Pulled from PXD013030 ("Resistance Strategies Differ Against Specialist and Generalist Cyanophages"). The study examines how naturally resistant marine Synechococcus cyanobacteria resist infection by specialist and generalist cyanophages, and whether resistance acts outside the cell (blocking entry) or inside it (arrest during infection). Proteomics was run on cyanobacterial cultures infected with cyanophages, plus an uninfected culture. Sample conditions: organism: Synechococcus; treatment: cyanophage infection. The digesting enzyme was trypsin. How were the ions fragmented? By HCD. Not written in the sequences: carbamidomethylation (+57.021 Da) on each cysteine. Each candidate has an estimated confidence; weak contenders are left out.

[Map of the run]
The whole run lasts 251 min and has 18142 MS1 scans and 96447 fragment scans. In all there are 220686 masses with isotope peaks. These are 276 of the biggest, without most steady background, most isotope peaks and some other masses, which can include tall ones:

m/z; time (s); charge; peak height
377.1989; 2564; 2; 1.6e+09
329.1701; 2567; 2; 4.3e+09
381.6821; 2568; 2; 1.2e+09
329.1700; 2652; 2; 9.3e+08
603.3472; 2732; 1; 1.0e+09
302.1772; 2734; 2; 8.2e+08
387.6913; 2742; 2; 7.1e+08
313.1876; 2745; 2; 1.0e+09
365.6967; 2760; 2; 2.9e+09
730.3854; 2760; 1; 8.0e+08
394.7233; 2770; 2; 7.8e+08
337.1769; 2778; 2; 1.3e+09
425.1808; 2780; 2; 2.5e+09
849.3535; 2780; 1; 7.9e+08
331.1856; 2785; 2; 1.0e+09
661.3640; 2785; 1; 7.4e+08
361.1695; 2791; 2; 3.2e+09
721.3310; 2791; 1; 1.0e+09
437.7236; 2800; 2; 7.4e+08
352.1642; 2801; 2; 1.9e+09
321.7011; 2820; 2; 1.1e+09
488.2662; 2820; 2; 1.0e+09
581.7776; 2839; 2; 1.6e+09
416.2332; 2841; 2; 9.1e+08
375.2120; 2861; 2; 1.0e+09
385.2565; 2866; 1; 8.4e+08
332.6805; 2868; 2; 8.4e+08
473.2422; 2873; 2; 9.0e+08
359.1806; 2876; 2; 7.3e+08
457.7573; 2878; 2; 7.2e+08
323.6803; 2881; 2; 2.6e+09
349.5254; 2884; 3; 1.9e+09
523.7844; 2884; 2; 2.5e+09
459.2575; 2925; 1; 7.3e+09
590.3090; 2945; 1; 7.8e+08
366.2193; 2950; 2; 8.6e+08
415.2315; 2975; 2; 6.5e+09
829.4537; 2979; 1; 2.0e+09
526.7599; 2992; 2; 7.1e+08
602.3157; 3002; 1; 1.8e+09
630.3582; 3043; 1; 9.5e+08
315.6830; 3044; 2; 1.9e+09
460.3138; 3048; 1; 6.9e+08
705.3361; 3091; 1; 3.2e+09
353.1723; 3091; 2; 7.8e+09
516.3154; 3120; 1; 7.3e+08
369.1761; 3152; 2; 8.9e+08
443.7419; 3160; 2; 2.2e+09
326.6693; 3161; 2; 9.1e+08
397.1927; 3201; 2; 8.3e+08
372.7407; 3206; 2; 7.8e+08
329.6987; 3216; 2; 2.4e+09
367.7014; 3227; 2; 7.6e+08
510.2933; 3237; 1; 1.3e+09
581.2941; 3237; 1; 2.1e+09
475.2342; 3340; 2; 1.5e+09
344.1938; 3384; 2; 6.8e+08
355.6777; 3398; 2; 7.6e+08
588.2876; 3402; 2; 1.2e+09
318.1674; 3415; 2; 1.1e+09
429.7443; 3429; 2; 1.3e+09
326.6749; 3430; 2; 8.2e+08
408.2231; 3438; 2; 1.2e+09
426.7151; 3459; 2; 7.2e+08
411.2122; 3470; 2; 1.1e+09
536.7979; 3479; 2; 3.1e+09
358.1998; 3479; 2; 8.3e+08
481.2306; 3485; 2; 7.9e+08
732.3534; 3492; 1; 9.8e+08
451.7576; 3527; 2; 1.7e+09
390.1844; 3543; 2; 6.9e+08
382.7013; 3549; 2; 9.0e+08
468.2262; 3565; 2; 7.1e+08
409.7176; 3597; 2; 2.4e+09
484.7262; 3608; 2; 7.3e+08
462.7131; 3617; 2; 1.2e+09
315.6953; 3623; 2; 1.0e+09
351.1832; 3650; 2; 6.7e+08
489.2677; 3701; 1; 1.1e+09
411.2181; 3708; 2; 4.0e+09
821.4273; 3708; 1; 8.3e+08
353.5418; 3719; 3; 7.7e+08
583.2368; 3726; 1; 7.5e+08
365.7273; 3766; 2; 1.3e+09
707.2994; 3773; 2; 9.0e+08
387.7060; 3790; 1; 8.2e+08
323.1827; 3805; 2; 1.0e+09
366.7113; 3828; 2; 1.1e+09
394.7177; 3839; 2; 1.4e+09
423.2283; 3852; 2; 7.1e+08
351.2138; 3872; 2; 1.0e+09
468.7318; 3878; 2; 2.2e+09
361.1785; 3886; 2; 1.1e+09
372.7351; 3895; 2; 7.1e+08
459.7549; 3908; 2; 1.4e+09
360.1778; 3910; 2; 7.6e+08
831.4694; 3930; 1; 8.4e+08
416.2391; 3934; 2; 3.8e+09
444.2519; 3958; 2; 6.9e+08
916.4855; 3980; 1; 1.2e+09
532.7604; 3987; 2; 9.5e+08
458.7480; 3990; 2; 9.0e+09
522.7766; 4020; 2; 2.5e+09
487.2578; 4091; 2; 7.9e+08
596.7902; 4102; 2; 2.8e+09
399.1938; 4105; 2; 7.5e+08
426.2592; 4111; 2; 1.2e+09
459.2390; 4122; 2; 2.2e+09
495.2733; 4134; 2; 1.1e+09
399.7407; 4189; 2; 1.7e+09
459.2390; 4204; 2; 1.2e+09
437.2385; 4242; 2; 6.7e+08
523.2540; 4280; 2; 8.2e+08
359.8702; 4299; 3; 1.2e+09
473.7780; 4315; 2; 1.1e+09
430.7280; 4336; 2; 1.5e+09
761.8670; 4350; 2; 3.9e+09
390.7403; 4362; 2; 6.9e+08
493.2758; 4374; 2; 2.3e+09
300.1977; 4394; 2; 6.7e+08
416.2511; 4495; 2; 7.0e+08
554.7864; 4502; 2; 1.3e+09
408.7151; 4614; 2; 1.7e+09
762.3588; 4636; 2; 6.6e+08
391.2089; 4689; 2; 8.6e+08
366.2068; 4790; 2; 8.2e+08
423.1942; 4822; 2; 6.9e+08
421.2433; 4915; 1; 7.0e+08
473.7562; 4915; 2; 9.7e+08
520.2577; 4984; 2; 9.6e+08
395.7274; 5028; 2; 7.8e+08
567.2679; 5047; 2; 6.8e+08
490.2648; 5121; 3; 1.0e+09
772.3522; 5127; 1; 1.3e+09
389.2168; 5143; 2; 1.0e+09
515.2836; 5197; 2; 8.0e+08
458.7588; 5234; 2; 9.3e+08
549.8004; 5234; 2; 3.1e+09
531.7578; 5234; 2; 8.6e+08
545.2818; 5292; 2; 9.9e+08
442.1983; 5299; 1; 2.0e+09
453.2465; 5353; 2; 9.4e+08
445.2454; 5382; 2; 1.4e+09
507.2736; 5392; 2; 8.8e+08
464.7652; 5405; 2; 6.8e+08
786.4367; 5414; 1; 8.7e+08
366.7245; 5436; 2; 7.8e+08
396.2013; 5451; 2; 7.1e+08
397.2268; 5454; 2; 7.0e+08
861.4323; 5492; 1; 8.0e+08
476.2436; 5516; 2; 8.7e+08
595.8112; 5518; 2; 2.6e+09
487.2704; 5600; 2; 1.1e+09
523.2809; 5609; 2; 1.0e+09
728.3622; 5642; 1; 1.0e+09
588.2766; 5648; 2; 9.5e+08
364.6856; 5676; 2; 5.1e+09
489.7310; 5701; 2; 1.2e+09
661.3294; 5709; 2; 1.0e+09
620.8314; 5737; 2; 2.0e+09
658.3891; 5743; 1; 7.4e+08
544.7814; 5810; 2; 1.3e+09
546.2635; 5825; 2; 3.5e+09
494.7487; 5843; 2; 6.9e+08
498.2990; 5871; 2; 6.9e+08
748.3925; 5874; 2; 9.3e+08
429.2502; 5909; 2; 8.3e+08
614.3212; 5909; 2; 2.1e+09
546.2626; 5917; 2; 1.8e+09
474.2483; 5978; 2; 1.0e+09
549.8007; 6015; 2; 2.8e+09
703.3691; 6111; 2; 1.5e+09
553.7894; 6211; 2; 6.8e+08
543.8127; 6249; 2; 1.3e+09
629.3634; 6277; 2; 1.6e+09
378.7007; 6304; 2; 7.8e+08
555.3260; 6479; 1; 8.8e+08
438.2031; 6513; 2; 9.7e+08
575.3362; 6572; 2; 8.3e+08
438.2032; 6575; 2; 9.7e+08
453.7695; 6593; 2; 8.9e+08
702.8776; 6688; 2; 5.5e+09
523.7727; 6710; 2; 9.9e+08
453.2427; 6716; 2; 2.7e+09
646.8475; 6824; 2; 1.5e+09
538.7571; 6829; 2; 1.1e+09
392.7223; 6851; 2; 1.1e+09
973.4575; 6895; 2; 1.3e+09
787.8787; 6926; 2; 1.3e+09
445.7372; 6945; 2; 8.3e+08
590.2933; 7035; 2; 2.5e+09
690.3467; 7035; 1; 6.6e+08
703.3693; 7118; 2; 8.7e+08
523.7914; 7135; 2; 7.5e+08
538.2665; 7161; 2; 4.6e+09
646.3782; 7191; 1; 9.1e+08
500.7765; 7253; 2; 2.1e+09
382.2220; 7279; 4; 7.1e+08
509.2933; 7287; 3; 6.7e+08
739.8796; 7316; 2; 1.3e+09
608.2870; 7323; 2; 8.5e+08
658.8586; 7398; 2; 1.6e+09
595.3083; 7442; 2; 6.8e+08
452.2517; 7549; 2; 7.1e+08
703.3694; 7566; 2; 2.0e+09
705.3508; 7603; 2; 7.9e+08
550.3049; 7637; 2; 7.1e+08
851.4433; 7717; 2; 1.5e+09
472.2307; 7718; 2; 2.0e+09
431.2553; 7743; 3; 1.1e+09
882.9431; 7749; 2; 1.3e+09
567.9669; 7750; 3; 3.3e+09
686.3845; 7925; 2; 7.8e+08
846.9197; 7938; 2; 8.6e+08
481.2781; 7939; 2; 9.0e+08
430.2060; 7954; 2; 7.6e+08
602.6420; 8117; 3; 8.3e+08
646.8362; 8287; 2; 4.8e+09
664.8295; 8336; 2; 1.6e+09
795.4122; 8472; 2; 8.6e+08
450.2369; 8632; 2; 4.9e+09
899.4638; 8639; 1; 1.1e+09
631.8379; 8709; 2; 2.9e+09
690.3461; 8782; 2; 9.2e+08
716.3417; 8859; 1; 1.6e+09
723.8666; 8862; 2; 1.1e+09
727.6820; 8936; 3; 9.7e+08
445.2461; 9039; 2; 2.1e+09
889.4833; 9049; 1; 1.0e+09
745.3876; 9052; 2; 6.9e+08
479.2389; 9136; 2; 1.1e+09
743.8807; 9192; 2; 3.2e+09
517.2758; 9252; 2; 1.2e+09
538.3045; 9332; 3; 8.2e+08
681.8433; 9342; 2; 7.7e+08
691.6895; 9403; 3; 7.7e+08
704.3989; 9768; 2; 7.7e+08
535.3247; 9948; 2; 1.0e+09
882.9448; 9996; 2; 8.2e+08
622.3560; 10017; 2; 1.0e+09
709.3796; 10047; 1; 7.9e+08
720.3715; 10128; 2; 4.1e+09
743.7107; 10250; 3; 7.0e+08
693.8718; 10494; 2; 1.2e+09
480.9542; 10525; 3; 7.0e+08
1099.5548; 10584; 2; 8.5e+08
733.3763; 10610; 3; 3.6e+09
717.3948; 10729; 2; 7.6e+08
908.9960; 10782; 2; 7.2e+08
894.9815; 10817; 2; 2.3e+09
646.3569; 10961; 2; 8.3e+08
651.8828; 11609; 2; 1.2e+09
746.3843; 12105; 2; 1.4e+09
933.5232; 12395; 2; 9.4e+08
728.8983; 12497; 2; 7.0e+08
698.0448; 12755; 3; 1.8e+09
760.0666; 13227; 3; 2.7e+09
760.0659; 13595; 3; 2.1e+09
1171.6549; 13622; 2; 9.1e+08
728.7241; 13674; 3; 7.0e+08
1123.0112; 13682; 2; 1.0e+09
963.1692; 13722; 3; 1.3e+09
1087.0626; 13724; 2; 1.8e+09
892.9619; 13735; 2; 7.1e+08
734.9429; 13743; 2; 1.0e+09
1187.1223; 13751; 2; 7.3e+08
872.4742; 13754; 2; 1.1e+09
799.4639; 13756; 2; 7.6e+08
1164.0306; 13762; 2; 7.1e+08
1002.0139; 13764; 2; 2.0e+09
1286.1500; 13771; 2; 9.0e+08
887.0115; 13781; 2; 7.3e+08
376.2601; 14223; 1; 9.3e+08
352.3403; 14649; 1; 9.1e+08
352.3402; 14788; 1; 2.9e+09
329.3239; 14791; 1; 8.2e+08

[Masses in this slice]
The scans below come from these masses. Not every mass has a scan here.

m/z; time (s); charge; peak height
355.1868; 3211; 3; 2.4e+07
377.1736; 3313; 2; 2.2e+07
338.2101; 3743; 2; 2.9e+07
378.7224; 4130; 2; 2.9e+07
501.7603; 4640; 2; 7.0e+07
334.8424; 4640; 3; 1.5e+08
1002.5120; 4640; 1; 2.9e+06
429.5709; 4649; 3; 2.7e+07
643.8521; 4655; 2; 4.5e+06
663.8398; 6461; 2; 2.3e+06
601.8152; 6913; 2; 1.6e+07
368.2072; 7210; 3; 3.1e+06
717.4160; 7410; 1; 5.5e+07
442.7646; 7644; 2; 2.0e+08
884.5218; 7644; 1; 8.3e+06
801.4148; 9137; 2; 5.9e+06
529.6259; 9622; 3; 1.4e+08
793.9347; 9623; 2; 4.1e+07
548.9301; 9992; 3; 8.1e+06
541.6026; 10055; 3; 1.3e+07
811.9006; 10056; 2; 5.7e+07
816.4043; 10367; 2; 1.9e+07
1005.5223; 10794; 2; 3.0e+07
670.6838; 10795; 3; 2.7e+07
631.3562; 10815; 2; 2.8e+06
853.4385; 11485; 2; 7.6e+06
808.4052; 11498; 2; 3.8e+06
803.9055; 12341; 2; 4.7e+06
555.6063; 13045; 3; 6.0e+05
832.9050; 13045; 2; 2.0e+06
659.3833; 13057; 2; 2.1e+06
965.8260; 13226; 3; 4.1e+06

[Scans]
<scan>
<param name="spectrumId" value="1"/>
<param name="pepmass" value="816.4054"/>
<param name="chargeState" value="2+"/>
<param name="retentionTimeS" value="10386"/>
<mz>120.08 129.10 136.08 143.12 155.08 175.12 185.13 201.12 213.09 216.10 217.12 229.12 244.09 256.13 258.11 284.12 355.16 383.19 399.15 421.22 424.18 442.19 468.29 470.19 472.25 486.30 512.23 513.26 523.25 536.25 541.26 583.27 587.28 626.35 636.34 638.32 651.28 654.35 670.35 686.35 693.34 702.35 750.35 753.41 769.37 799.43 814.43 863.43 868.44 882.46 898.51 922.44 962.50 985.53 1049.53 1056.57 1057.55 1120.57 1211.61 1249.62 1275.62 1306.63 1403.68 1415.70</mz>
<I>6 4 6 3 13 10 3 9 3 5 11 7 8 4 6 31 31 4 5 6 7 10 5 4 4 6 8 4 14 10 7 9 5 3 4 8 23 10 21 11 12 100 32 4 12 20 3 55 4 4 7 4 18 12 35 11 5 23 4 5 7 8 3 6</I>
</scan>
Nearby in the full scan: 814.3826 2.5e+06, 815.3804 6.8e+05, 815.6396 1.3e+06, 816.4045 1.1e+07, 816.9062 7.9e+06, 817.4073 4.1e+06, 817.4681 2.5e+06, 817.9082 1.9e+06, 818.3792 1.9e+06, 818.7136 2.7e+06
Assignments: 175.12 (y1), 750.35 (y6), 962.50 (y8), 1049.53 (y9), 1275.62 (y11), 638.32 (y11(2+)), 244.09 (b2), 583.27 (b5), 882.46 (b8), 985.53 (y9-64), 686.35 (y12-17(2+)), 216.10 (a2)
Peptide matches:
  ENLPESLVM[+15.9949]EEVAR - uncertain
  ENLPESVLM[+15.9949]EEVAR - outside chance

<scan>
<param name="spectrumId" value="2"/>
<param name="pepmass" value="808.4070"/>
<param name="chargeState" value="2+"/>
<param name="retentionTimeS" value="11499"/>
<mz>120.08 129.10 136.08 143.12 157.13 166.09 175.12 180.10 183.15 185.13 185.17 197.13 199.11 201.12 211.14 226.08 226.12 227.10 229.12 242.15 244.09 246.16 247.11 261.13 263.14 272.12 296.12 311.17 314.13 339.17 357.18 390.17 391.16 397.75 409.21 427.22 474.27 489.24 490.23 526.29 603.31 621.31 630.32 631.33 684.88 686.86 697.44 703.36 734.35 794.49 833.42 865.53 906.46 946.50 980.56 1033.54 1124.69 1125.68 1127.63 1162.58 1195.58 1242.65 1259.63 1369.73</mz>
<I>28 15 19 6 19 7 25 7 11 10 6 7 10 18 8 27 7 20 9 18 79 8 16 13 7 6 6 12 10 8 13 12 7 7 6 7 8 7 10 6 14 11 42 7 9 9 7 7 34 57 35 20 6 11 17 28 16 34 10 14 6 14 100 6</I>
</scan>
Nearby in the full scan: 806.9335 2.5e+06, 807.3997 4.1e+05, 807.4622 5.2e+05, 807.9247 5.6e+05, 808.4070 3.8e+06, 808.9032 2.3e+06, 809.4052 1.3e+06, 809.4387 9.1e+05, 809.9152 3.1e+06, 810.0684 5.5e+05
Assignments: 175.12 (y1), 246.16 (y2), 474.27 (y4), 603.31 (y5), 734.35 (y6), 833.42 (y7), 946.50 (y8), 1033.54 (y9), 1162.58 (y10), 1259.63 (y11), 630.32 (y11(2+)), 686.86 (y12(2+)), 244.09 (b2), 357.18 (b3), 621.31 (y11-18(2+)), 226.08 (b2-18), 339.17 (b3-18), 183.15 (int. LP-28), 199.11 (int. PE-28), 201.12 (int. SL), 211.14 (int. LP), 227.10 (int. PE), 229.12 (int. EV), 296.12 (int. PES-18), 314.13 (int. PES), 427.22 (int. LPES), 526.29 (int. PESLV)
Peptide matches:
  ENLPESLVMEEVAR - secure

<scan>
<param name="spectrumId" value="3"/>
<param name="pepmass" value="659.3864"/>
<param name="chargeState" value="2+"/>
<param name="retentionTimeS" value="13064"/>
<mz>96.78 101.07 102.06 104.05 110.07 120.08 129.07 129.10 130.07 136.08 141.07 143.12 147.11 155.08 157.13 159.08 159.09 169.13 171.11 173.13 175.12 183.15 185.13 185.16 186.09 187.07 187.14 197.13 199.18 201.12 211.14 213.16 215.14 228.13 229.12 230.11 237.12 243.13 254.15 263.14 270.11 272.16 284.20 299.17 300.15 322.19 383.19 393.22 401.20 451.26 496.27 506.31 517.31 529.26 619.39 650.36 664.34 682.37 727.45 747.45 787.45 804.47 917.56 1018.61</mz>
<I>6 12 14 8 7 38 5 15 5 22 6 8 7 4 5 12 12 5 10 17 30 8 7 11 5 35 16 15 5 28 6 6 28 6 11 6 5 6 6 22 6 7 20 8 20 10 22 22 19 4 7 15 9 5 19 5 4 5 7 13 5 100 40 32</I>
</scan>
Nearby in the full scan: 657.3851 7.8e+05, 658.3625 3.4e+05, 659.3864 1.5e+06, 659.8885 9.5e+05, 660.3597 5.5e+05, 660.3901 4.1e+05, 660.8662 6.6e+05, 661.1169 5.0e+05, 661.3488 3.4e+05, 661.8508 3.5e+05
Assignments: 175.12 (y1), 322.19 (y2), 393.22 (y3), 506.31 (y4), 619.39 (y5), 747.45 (y6), 804.47 (y7), 917.56 (y8), 1018.61 (y9), 187.07 (b2), 300.15 (b3), 401.20 (b4), 787.45 (y7-17), 383.19 (b4-18), 496.27 (b5-18), 159.08 (a2), 272.16 (a3), 143.12 (int. LG-28), 157.13 (int. IA-28), 171.11 (int. LG), 185.13 (int. IA), 186.09 (int. GQ), 187.14 (int. LT-28), 197.13 (int. LT-18), 215.14 (int. LT), 243.13 (int. EL), 299.17 (int. LGQ), 101.07 (immonium Q), 102.06 (immonium E), 120.08 (immonium F)
Peptide matches:
  GELTLGQLIAFR - probable

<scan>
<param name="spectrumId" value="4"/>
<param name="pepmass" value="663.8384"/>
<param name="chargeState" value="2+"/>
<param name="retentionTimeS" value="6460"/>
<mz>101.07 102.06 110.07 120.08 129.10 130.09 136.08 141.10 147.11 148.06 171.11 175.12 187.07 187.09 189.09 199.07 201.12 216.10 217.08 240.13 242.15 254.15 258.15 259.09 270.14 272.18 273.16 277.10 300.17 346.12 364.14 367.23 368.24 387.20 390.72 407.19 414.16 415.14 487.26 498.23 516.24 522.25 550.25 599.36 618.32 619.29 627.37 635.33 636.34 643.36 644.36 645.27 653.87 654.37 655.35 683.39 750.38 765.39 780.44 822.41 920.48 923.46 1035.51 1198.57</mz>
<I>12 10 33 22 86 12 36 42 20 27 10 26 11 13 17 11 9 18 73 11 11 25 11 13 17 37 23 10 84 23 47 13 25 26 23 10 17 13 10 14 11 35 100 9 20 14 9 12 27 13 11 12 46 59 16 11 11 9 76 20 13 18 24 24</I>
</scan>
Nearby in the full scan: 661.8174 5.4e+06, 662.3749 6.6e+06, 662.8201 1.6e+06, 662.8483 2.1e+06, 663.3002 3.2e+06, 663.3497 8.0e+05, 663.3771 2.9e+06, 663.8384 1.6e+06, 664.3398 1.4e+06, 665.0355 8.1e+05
Assignments: 147.11 (y1), 636.34 (y6), 750.38 (y7), 920.48 (y9), 1035.51 (y10), 1198.57 (y11), 407.19 (b3), 129.10 (y1-18), 130.09 (y1-17), 618.32 (y6-18), 120.08 (immonium F), 136.08 (immonium Y)
Peptide matches:
  KYDGLNPTGSFK - probable

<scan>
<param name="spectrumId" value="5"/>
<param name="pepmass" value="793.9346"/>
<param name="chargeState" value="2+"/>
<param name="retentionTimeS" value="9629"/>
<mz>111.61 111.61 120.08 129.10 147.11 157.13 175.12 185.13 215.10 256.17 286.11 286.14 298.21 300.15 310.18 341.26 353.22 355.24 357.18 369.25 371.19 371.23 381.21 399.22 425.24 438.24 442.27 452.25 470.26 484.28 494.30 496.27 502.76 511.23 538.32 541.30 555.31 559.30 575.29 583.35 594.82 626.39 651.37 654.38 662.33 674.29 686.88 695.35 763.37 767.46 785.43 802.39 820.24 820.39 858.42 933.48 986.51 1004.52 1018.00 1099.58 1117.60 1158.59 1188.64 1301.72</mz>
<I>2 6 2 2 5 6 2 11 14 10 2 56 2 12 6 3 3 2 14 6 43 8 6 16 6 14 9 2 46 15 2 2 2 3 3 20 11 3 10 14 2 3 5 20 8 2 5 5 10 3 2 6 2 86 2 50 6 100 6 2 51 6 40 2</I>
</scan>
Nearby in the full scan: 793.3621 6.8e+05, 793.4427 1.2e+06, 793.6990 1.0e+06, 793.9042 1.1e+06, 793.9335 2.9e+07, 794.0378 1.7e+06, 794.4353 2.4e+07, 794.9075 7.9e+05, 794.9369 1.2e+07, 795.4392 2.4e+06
Assignments: 147.11 (y1), 310.18 (y2), 381.21 (y3), 438.24 (y4), 575.29 (y5), 662.33 (y6), 763.37 (y7), 820.39 (y8), 933.48 (y9), 1004.52 (y10), 502.76 (y10(2+)), 1117.60 (y11), 559.30 (y11(2+)), 1188.64 (y12), 594.82 (y12(2+)), 1301.72 (y13), 651.37 (y13(2+)), 686.88 (y14(2+)), 215.10 (b2), 286.14 (b3), 399.22 (b4), 470.26 (b5), 583.35 (b6), 654.38 (b7), 767.46 (b8), 129.10 (y1-18), 802.39 (y8-18), 986.51 (y10-18), 1099.58 (y11-18), 452.25 (b5-18), 371.23 (a4), 442.27 (a5), 626.39 (a7), 157.13 (int. AL-28), 185.13 (int. AL), 256.17 (int. ALA), 298.21 (int. LAI), 300.15 (int. DAL), 355.24 (int. IAIG), 369.25 (int. ALAI), 371.19 (int. DALA)
Peptide matches:
  VDALAIAIGTSHGAYK - secure

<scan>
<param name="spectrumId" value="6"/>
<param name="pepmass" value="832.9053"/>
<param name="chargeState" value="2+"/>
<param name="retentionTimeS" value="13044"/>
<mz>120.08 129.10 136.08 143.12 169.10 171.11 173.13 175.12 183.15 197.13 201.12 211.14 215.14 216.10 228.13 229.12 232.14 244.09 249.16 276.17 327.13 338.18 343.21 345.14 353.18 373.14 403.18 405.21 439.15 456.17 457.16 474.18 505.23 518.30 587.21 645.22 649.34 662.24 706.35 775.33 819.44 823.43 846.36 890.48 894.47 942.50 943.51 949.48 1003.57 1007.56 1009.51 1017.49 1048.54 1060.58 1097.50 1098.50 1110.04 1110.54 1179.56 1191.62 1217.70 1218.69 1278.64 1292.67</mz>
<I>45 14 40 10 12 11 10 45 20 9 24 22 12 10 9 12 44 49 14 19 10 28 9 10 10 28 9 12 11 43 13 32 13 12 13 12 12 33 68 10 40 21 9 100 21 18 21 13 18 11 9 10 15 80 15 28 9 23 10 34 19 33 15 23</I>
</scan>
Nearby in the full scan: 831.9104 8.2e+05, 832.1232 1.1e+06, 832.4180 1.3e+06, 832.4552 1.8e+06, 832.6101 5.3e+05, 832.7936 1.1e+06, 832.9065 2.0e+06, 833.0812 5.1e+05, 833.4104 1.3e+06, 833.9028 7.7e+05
Assignments: 175.12 (y1), 276.17 (y2), 405.21 (y3), 518.30 (y4), 649.34 (y5), 706.35 (y6), 819.44 (y7), 890.48 (y8), 1003.57 (y9), 1060.58 (y10), 662.24 (b6), 775.33 (b7), 846.36 (b8), 587.21 (b5-18), 645.22 (b6-17), 327.13 (int. NET-18), 345.14 (int. NET)
Peptide matches:
  [+42.0106]-ANETM[+15.9949]GIALGMIETR - secure

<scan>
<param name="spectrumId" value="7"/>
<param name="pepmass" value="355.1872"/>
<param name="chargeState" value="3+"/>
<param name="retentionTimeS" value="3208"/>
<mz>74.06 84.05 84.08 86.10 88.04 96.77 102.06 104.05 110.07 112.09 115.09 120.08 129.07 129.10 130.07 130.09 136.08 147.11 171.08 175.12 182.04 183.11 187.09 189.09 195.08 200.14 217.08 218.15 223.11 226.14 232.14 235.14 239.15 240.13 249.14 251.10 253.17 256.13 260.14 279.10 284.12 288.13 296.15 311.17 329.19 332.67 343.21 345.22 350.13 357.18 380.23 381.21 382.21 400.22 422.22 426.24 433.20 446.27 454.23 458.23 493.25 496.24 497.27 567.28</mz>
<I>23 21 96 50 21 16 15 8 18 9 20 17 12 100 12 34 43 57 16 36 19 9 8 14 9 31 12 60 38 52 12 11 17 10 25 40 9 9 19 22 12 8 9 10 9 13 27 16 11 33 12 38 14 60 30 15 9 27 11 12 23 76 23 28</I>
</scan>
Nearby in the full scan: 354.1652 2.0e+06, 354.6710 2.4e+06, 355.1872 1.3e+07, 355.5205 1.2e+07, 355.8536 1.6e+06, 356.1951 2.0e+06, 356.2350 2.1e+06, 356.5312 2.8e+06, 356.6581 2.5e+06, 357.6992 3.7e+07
Assignments: no ion series assigned
Peptide matches: no reliable match

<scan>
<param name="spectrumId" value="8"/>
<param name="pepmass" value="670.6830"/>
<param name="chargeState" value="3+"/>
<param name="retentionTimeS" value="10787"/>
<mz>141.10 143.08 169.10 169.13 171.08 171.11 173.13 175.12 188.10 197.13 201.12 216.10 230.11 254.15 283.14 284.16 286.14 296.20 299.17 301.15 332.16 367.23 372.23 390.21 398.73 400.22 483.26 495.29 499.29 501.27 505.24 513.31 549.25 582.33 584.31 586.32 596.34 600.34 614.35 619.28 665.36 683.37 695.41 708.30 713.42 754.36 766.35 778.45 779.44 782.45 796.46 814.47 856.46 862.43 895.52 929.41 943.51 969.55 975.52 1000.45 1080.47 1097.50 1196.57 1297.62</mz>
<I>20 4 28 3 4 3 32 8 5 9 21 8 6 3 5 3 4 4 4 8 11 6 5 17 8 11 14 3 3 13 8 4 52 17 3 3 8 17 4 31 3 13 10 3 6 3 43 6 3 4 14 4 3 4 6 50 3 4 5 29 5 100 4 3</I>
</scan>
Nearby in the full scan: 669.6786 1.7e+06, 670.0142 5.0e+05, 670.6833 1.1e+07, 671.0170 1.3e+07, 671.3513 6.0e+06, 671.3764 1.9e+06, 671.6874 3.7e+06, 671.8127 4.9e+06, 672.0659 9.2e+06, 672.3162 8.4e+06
Assignments: 175.12 (y1), 390.21 (y3), 505.24 (y4), 619.28 (y5), 766.35 (y6), 929.41 (y7), 1000.45 (y8), 1097.50 (y9), 549.25 (y9(2+)), 1196.57 (y10), 1297.62 (y11), 201.12 (b2), 501.27 (b5), 600.34 (b6), 713.42 (b7), 814.47 (b8), 1080.47 (y9-17), 284.16 (b3-18), 483.26 (b5-18), 582.33 (b6-18), 695.41 (b7-18), 796.46 (b8-18), 895.52 (b9-18), 173.13 (a2), 141.10 (int. PA-28), 169.10 (int. PA), 169.13 (int. VP-28), 171.11 (int. AV), 188.10 (int. SQ-28), 197.13 (int. VP), 216.10 (int. SQ), 230.11 (int. TQ), 299.17 (int. QAV), 301.15 (int. TQA), 332.16 (int. PAY), 400.22 (int. VTQA), 708.30 (int. PAYFND)
Peptide matches:
  TVTQAVITVPAYFNDSQR - secure

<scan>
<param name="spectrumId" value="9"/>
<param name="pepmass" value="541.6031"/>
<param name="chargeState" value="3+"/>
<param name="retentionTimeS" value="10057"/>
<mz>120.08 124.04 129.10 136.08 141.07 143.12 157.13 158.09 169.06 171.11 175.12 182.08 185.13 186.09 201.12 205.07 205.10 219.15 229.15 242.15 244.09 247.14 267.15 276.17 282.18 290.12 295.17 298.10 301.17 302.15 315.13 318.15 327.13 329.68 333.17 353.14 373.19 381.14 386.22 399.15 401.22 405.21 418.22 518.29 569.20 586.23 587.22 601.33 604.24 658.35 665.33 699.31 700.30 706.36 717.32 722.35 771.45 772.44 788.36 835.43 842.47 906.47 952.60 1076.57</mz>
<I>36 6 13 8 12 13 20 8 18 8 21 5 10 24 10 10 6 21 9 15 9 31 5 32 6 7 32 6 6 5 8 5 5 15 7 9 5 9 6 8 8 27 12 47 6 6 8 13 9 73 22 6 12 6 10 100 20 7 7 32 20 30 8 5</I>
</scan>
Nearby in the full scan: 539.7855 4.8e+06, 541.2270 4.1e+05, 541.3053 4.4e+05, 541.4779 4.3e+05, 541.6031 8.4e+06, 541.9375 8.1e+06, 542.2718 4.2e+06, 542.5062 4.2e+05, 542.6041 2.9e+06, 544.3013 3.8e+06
Relative to scan 6, this peptide measures about 42.01 Da lighter. Shared peaks include scan 6's y1, y2, y3 and y4.
Assignments: 175.12 (y1), 276.17 (y2), 405.21 (y3), 518.29 (y4), 665.33 (y5), 333.17 (y5(2+)), 722.35 (y6), 835.43 (y7), 418.22 (y7(2+)), 906.47 (y8), 1076.57 (y10), 186.09 (b2), 315.13 (b3), 604.24 (b6), 717.32 (b7), 788.36 (b8), 601.33 (y5-64), 301.17 (y5-64(2+)), 658.35 (y6-64), 386.22 (y7-64(2+)), 842.47 (y8-64), 169.06 (b2-17), 298.10 (b3-17), 399.15 (b4-17), 586.23 (b6-18), 587.22 (b6-17), 699.31 (b7-18), 700.30 (b7-17), 158.09 (a2), 143.12 (int. GI-28), 157.13 (int. IA-28), 171.11 (int. GI), 185.13 (int. IA), 205.07 (int. GM[+15.9949]), 242.15 (int. GIA), 244.09 (int. NE), 290.12 (int. TMG), 302.15 (int. MGI), 318.15 (int. LGM[+15.9949]), 373.19 (int. MGIA)
Peptide matches:
  ANETMGIALGM[+15.9949]IETR - secure

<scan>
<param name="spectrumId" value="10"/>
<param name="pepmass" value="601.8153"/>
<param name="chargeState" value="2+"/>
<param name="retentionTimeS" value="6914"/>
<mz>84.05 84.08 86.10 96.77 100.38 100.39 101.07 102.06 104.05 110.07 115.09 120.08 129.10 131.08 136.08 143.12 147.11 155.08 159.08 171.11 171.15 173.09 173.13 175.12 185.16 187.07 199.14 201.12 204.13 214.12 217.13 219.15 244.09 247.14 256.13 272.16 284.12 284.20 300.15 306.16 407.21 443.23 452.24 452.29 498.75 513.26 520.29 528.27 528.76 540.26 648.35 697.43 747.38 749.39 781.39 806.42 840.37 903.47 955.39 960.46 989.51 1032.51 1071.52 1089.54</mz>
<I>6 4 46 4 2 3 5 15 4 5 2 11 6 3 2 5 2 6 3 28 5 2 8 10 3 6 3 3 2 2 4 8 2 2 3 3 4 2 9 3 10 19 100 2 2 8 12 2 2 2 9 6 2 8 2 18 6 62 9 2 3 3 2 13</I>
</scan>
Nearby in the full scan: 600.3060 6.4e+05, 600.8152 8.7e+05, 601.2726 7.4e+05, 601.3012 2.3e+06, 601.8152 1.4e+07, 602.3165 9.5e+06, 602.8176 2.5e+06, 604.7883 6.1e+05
Assignments: 175.12 (y1), 306.16 (y2), 407.21 (y3), 520.29 (y4), 648.35 (y5), 749.39 (y6), 806.42 (y7), 903.47 (y8), 452.24 (y8(2+)), 1032.51 (y9), 1089.54 (y10), 171.11 (b2), 300.15 (b3), 443.23 (y8-18(2+)), 1071.52 (y10-18), 143.12 (a2), 272.16 (a3), 131.08 (int. GT-28), 155.08 (int. PG), 159.08 (int. GT), 187.07 (int. GE), 256.13 (int. PGT), 284.12 (int. GEP), 84.05 (immonium E-18), 86.10 (immonium L/I), 101.07 (immonium Q), 102.06 (immonium E), 104.05 (immonium M)
Peptide matches:
  IGEPGTQLTMR - secure

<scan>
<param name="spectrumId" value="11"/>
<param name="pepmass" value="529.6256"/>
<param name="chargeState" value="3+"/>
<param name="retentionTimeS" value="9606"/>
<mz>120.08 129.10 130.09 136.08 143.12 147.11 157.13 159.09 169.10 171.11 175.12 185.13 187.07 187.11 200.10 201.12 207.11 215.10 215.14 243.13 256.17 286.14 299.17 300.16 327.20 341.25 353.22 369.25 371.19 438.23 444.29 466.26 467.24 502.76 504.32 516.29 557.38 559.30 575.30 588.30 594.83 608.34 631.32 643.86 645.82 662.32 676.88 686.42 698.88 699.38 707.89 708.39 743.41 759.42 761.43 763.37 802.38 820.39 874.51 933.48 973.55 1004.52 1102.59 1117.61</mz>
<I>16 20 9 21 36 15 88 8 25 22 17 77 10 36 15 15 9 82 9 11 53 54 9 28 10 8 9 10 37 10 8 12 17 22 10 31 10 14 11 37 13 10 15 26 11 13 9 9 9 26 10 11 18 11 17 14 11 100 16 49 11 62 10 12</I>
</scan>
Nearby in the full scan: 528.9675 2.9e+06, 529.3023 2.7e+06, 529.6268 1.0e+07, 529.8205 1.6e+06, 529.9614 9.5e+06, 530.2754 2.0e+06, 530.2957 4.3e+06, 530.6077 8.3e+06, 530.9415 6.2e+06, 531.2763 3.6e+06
The same neutral mass as scan 5, in a different charge state and at about the same time. Shared peaks include scan 5's y7, y8, y9, y10, y10(2+), y11, y11(2+) and y12(2+).
Assignments: 147.11 (y1), 438.23 (y4), 575.30 (y5), 662.32 (y6), 763.37 (y7), 820.39 (y8), 933.48 (y9), 467.24 (y9(2+)), 1004.52 (y10), 502.76 (y10(2+)), 1117.61 (y11), 559.30 (y11(2+)), 594.83 (y12(2+)), 215.10 (b2), 286.14 (b3), 129.10 (y1-18), 130.09 (y1-17), 802.38 (y8-18), 187.11 (a2), 256.17 (int. ALA), 300.16 (int. DAL), 369.25 (int. ALAI), 371.19 (int. DALA), 136.08 (immonium Y)
Peptide matches:
  VDALAIAIGTSHGAYK - secure

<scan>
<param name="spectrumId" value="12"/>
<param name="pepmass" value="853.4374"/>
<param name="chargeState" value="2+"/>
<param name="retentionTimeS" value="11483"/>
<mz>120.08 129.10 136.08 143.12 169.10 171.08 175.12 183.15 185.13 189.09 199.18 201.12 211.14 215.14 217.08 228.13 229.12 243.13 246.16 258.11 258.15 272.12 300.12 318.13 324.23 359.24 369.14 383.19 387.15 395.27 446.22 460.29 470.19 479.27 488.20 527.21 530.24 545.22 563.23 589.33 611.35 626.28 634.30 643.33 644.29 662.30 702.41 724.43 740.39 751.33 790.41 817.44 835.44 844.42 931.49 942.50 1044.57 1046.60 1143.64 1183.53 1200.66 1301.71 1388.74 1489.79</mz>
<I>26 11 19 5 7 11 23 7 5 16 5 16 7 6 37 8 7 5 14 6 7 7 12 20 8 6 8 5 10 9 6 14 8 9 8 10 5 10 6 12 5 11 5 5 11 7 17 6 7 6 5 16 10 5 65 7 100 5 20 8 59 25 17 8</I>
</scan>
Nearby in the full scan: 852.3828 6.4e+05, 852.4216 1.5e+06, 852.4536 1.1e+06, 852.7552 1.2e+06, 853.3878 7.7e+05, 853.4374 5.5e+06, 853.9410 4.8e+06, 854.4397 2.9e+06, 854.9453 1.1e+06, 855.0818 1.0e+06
Assignments: 175.12 (y1), 246.16 (y2), 359.24 (y3), 460.29 (y4), 589.33 (y5), 702.41 (y6), 817.44 (y7), 931.49 (y8), 1044.57 (y9), 1143.64 (y10), 1200.66 (y11), 1301.71 (y12), 1388.74 (y13), 1489.79 (y14), 217.08 (b2), 318.13 (b3), 563.23 (b6), 662.30 (b7), 300.12 (b3-18), 387.15 (b4-18), 488.20 (b5-18), 545.22 (b6-18), 644.29 (b7-18), 189.09 (a2), 634.30 (a7), 185.13 (int. IA), 201.12 (int. DL-28), 215.14 (int. TI), 228.13 (int. IN), 229.12 (int. DL), 243.13 (int. LE), 258.15 (int. TGV)
Peptide matches:
  SETSTGVINDLETIAR - secure

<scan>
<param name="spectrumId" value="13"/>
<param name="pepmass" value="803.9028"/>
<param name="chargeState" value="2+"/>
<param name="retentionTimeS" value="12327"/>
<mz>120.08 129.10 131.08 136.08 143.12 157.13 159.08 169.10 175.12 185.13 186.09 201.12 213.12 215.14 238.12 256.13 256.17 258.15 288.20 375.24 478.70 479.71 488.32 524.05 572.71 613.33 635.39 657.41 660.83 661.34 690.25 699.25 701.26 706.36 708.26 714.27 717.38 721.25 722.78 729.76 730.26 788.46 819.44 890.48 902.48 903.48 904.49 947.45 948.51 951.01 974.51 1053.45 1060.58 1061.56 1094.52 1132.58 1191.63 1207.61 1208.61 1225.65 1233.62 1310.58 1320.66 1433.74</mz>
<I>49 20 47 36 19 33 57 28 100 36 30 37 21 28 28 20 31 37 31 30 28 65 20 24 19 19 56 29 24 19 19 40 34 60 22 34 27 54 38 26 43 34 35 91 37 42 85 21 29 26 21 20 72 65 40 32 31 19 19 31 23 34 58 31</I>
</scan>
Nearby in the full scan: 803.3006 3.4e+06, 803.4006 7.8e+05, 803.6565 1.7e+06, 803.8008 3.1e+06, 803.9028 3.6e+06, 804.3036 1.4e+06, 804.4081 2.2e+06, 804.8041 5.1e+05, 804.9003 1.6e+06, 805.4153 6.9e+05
Against scan 9, this peptide measures about 16.00 Da lighter. Recurring here: scan 9's b2 and y1. Shifted by that mass: scan 9's y6 to 706.36, y7 to 819.44, y8 to 890.48, y10 to 1060.58.
Assignments: 175.12 (y1), 706.36 (y6), 819.44 (y7), 890.48 (y8), 1060.58 (y10), 1191.63 (y11), 186.09 (b2)
Peptide matches:
  ANETMGIALGMIETR - secure

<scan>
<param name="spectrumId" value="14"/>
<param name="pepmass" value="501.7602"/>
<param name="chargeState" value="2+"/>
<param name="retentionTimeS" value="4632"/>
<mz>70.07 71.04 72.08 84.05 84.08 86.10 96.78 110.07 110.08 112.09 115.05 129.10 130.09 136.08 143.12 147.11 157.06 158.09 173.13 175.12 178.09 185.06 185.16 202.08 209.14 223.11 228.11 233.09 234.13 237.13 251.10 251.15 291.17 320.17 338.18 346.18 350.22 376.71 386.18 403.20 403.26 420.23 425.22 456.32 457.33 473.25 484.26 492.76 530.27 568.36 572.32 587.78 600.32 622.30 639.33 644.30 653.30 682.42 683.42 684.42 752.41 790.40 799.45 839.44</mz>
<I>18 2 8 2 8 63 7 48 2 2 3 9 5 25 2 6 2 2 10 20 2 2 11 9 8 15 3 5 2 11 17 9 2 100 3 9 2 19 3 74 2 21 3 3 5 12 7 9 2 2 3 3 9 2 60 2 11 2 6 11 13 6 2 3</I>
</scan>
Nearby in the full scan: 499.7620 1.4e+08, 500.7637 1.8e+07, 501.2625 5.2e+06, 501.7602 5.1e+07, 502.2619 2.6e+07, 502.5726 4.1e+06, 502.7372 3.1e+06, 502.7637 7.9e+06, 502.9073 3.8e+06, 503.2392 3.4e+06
Assignments: 175.12 (y1), 346.18 (y3), 403.20 (y4), 639.33 (y6), 320.17 (y6(2+)), 752.41 (y7), 376.71 (y7(2+)), 839.44 (y8), 420.23 (y8(2+)), 251.10 (b2), 600.32 (b5), 158.09 (y1-17), 386.18 (y4-17), 622.30 (y6-17), 233.09 (b2-18), 223.11 (a2), 572.32 (a5), 492.76 (precursor-18(2+)), 115.05 (int. GG), 209.14 (int. HV-28), 237.13 (int. HV), 251.15 (int. IH), 338.18 (int. SIH), 350.22 (int. IHV), 72.08 (immonium V), 86.10 (immonium L/I), 110.07 (immonium H), 112.09 (immonium R-17), 136.08 (immonium Y)
Peptide matches:
  YSIHVGGNR - secure

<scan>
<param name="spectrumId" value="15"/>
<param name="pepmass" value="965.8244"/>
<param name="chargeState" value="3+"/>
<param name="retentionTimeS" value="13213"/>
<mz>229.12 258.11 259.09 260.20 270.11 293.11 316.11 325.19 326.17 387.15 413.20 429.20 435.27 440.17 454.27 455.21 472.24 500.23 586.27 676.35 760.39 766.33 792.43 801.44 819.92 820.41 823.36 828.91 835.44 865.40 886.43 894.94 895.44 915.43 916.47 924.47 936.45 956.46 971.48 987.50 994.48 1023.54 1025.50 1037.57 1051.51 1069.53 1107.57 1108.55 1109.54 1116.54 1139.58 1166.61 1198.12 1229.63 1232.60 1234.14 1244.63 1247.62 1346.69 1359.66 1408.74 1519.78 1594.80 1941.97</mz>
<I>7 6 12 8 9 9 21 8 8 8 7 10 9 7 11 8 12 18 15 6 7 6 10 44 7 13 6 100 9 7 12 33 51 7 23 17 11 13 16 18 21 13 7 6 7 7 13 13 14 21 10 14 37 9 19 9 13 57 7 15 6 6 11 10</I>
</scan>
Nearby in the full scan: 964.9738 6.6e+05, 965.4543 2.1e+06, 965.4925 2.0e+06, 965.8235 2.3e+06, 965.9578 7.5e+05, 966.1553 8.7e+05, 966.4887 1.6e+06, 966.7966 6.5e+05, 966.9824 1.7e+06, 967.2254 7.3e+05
Assignments: 260.20 (y2), 801.44 (y7), 916.47 (y8), 987.50 (y9), 1116.54 (y10), 1229.63 (y11), 1941.97 (y17), 971.48 (y17(2+)), 1519.78 (b14-17), 760.39 (b14-17(2+))
Peptide matches:
  GEGLKPLEQ[+0.9840]PPLFEEIEADPELSDLK via the M+1 peak - favoured
  GEGLKPLEQPPLFEEIEADPELSDLK via the M+2 peak - outside chance

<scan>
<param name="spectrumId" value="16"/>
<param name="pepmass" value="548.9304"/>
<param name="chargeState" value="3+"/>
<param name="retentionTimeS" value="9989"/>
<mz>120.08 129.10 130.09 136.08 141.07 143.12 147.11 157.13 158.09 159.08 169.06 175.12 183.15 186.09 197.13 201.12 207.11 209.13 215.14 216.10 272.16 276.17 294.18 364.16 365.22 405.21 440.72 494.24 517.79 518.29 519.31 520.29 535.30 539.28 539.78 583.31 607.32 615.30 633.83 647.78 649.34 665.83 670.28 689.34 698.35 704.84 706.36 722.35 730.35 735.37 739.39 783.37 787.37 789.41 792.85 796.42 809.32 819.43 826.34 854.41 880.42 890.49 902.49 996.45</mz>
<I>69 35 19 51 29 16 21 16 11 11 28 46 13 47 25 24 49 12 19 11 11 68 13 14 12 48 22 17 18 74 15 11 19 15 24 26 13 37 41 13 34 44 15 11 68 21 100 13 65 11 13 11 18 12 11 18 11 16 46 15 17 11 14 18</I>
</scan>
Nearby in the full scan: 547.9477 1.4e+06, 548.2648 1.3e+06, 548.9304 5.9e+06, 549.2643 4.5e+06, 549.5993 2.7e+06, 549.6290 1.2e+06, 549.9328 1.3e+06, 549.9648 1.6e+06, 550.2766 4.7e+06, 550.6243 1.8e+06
Assignments: no ion series assigned
Peptide matches: not identified

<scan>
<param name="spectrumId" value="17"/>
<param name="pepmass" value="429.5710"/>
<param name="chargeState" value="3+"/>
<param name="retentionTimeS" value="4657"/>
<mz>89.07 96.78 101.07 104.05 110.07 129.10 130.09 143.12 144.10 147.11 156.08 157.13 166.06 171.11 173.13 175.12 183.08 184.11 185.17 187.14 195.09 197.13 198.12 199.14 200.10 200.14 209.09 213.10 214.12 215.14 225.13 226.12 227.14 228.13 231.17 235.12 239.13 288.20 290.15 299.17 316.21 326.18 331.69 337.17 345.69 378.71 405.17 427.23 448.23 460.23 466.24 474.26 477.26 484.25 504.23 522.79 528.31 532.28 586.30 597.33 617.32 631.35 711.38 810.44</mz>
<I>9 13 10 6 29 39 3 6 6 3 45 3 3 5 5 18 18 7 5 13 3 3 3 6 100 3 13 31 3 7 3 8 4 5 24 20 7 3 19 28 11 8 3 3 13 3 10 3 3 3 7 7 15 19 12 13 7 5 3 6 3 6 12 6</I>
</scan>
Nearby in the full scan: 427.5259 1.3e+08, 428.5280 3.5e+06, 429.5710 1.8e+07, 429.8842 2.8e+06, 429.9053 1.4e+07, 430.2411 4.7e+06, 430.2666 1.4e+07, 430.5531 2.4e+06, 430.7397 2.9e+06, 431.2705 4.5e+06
Assignments: 156.08 (y1), 213.10 (y2), 326.18 (y3), 427.23 (y4), 214.12 (y4(2+)), 484.25 (y5), 597.33 (y6), 299.17 (y6(2+)), 711.38 (y7), 810.44 (y8), 474.26 (y9(2+)), 522.79 (y10(2+)), 477.26 (b4), 239.13 (b4(2+)), 345.69 (b6(2+)), 195.09 (y2-18), 466.24 (y5-18), 225.13 (b2-18), 226.12 (b2-17), 460.23 (b4-17), 337.17 (b6-17(2+)), 448.23 (int. PHVN), 110.07 (immonium H)
Peptide matches:
  NKPHVNIGTIGH - secure

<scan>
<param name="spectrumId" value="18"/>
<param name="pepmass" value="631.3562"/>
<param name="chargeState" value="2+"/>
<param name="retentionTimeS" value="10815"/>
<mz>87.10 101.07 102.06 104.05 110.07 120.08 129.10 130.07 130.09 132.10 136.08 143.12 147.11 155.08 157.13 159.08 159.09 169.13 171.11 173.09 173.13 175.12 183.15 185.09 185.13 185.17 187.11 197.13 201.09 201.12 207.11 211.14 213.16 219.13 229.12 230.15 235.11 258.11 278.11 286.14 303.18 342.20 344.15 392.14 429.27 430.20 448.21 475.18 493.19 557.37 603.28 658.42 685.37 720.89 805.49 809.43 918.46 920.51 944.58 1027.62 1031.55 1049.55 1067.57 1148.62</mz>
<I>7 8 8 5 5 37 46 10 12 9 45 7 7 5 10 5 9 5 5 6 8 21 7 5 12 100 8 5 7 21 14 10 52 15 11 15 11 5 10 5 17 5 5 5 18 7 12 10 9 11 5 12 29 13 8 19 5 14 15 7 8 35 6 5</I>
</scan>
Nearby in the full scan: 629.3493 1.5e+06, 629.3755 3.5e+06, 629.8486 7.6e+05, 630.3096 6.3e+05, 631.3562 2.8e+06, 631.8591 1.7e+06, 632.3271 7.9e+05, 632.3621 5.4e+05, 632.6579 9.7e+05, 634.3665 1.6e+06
Assignments: 132.10 (y1), 219.13 (y2), 429.27 (y4), 557.37 (y5), 658.42 (y6), 805.49 (y7), 920.51 (y8), 1049.55 (y9), 1148.62 (y10), 213.16 (b2), 342.20 (b3), 201.12 (y2-18), 1031.55 (y9-18), 185.17 (a2), 344.15 (int. VED), 392.14 (int. EDF), 493.19 (int. EDFT), 102.06 (immonium E), 120.08 (immonium F)
Peptide matches:
  IVEDFTKPLSL - secure

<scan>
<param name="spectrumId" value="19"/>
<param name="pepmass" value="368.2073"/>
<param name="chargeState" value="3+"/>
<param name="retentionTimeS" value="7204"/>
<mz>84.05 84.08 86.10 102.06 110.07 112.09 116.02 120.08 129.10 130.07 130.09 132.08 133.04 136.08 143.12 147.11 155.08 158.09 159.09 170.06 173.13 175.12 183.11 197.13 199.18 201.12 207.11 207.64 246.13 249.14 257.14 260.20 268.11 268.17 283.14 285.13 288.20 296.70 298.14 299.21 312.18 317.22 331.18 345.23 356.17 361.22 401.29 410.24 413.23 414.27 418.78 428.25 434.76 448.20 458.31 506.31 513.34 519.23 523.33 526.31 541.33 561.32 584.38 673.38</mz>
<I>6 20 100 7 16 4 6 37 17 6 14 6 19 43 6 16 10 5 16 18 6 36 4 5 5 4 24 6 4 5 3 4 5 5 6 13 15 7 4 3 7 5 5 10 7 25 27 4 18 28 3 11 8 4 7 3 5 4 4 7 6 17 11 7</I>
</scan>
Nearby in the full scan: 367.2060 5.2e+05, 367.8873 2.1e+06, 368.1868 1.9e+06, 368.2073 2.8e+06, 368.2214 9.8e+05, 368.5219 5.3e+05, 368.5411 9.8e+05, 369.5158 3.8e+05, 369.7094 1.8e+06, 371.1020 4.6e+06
Assignments: 147.11 (y1), 260.20 (y2), 317.22 (y3), 414.27 (y4), 207.64 (y4(2+)), 513.34 (y5), 584.38 (y6), 361.22 (y7(2+)), 434.76 (y8(2+)), 519.23 (b4), 129.10 (y1-18), 130.09 (y1-17), 299.21 (y3-18), 207.11 (a2), 155.08 (int. PG), 197.13 (int. VP), 257.14 (int. FH-28), 268.17 (int. AVP), 285.13 (int. FH), 356.17 (int. FHA), 448.20 (int. YFH), 84.08 (immonium K-17), 86.10 (immonium L/I), 110.07 (immonium H), 120.08 (immonium F), 136.08 (immonium Y)
Peptide matches:
  AYFHAVPGLK - uncertain
  AYFHAVPGIK - uncertain

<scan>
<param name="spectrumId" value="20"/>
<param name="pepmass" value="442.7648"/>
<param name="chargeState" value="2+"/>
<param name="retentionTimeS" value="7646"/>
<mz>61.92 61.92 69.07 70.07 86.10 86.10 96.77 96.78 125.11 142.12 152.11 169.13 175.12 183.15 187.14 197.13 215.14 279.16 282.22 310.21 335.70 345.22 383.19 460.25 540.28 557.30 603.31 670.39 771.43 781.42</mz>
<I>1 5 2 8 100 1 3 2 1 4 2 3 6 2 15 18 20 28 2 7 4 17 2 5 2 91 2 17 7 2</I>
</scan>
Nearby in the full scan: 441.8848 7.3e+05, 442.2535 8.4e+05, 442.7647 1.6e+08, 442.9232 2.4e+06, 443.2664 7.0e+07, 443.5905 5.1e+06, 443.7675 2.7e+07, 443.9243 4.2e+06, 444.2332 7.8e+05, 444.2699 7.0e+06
Assignments: 175.12 (y1), 345.22 (y3), 460.25 (y4), 557.30 (y5), 279.16 (y5(2+)), 670.39 (y6), 335.70 (y6(2+)), 771.43 (y7), 215.14 (b2), 540.28 (y5-17), 197.13 (b2-18), 310.21 (b3-18), 187.14 (a2), 383.19 (int. PDAV), 70.07 (immonium P), 86.10 (immonium L/I)
Peptide matches:
  LTIPDAVR - secure

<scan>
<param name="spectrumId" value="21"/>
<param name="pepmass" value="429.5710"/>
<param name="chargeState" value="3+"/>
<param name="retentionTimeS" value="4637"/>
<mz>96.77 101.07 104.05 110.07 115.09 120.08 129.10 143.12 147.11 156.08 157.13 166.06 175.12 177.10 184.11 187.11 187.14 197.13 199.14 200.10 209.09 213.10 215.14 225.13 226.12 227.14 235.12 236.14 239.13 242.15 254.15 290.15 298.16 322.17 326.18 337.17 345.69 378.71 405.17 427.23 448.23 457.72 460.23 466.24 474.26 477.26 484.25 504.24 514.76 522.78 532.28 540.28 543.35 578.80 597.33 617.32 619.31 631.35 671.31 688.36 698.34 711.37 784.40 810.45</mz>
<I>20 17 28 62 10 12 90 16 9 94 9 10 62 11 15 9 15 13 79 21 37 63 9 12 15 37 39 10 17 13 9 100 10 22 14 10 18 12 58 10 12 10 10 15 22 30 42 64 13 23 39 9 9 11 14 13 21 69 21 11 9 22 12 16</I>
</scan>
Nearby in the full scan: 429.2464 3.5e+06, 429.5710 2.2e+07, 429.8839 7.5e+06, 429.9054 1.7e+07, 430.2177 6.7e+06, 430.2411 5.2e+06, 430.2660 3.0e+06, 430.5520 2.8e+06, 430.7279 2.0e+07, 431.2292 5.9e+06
Same precursor as scan 17 and at about the same time. Recurring here: that scan's y2, y3, y4, y5, y6, y8, y9(2+) and y10(2+).
Assignments: 156.08 (y1), 213.10 (y2), 326.18 (y3), 427.23 (y4), 484.25 (y5), 597.33 (y6), 810.45 (y8), 474.26 (y9(2+)), 522.78 (y10(2+)), 477.26 (b4), 239.13 (b4(2+)), 345.69 (b6(2+)), 466.24 (y5-18), 225.13 (b2-18), 226.12 (b2-17), 460.23 (b4-17), 337.17 (b6-17(2+)), 448.23 (int. PHVN), 110.07 (immonium H)
Peptide matches:
  NKPHVNIGTIGH - secure

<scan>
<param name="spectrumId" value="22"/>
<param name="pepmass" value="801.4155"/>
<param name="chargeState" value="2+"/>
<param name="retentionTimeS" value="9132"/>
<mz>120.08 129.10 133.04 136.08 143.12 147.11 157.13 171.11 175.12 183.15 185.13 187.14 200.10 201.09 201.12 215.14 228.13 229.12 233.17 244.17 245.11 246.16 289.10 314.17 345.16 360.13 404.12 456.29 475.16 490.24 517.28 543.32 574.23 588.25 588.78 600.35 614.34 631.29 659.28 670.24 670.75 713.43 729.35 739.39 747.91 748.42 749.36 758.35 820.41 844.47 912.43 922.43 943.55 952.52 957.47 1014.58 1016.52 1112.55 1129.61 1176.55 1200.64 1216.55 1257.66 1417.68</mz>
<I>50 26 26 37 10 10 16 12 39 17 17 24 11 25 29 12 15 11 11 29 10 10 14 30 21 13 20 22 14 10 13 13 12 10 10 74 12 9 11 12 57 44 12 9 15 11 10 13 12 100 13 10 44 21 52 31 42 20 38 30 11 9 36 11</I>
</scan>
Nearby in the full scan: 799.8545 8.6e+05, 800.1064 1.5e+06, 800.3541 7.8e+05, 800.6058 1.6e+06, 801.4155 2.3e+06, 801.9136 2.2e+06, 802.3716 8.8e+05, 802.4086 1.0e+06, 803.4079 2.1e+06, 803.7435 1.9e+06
Assignments: 175.12 (y1), 246.16 (y2), 456.29 (y4), 543.32 (y5), 600.35 (y6), 713.43 (y7), 844.47 (y8), 943.55 (y9), 1014.58 (y10), 1129.61 (y11), 1200.64 (y12), 1257.66 (y13), 1417.68 (y14), 185.13 (b2), 345.16 (b3), 588.25 (b6), 659.28 (b7), 758.35 (b8), 157.13 (a2), 631.29 (a7), 289.10 (int. ACG), 360.13 (int. ACGA), 404.12 (int. CGAD), 133.04 (immonium C(cam))
Peptide matches:
  LACGADAVMIGSPIAR - favoured
  IACGADAVMIGSPIAR - outside chance

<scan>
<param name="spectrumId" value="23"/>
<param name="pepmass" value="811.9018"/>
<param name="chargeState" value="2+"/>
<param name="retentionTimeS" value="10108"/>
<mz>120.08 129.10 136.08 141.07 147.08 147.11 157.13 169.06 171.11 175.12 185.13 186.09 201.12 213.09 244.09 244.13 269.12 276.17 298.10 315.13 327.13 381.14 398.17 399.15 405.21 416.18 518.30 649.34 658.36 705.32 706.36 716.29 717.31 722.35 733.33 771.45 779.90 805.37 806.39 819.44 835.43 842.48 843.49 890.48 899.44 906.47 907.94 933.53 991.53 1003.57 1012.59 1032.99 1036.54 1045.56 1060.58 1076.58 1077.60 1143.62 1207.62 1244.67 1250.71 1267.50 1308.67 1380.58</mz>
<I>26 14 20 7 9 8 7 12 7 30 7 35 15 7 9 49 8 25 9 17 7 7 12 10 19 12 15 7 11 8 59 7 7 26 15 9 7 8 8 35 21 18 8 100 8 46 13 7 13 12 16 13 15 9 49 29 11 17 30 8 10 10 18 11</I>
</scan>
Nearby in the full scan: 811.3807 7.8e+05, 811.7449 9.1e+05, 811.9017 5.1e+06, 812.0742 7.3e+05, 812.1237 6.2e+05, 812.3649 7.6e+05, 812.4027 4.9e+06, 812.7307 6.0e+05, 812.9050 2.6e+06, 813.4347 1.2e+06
Same neutral mass as scan 9, at another charge. A modification may sit on another residue here, which would move the fragments between the two sites. Shared peaks include that scan's b2, b3, y1, y2, y3 and y4.
Assignments: 175.12 (y1), 276.17 (y2), 405.21 (y3), 518.30 (y4), 649.34 (y5), 706.36 (y6), 819.44 (y7), 890.48 (y8), 1003.57 (y9), 1060.58 (y10), 1207.62 (y11), 1308.67 (y12), 186.09 (b2), 315.13 (b3), 416.18 (b4), 1143.62 (y11-64), 1244.67 (y12-64), 169.06 (b2-17), 298.10 (b3-17), 398.17 (b4-18), 399.15 (b4-17), 899.44 (b9-18), 779.90 (precursor-64(2+)), 157.13 (int. IA-28), 171.11 (int. GI), 185.13 (int. IA), 244.09 (int. NE)
Peptide matches:
  ANETM[+15.9949]GIALGMIETR - secure

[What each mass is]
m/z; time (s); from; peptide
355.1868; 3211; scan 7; no label
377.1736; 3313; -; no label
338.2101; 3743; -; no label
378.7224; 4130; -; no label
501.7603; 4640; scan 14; YSIHVGGNR
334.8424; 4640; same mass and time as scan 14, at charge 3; YSIHVGGNR
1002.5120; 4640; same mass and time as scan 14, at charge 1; YSIHVGGNR
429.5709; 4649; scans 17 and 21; NKPHVNIGTIGH
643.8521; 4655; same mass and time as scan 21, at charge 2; NKPHVNIGTIGH
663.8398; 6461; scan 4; KYDGLNPTGSFK
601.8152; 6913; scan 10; IGEPGTQLTMR
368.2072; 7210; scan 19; AYFHAVPGLK (I or L uncertain)
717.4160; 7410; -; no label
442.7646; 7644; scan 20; LTIPDAVR
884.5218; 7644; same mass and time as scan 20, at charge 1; LTIPDAVR
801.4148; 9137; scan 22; LACGADAVMIGSPIAR (I or L uncertain)
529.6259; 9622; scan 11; VDALAIAIGTSHGAYK
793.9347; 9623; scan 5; VDALAIAIGTSHGAYK
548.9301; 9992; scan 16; no label
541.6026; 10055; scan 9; ANETMGIALGM[+15.9949]IETR
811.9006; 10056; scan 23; ANETM[+15.9949]GIALGMIETR
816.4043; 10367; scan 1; ENLPESLVM[+15.9949]EEVAR (uncertain)
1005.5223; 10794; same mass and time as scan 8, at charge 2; TVTQAVITVPAYFNDSQR
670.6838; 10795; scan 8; TVTQAVITVPAYFNDSQR
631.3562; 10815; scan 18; IVEDFTKPLSL
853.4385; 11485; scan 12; SETSTGVINDLETIAR
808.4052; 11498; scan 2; ENLPESLVMEEVAR
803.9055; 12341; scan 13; ANETMGIALGMIETR
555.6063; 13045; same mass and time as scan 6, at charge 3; [+42.0106]-ANETM[+15.9949]GIALGMIETR
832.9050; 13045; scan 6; [+42.0106]-ANETM[+15.9949]GIALGMIETR
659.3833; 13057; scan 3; GELTLGQLIAFR
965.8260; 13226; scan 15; GEGLKPLEQ[+0.9840]PPLFEEIEADPELSDLK via the M+1 peak (uncertain)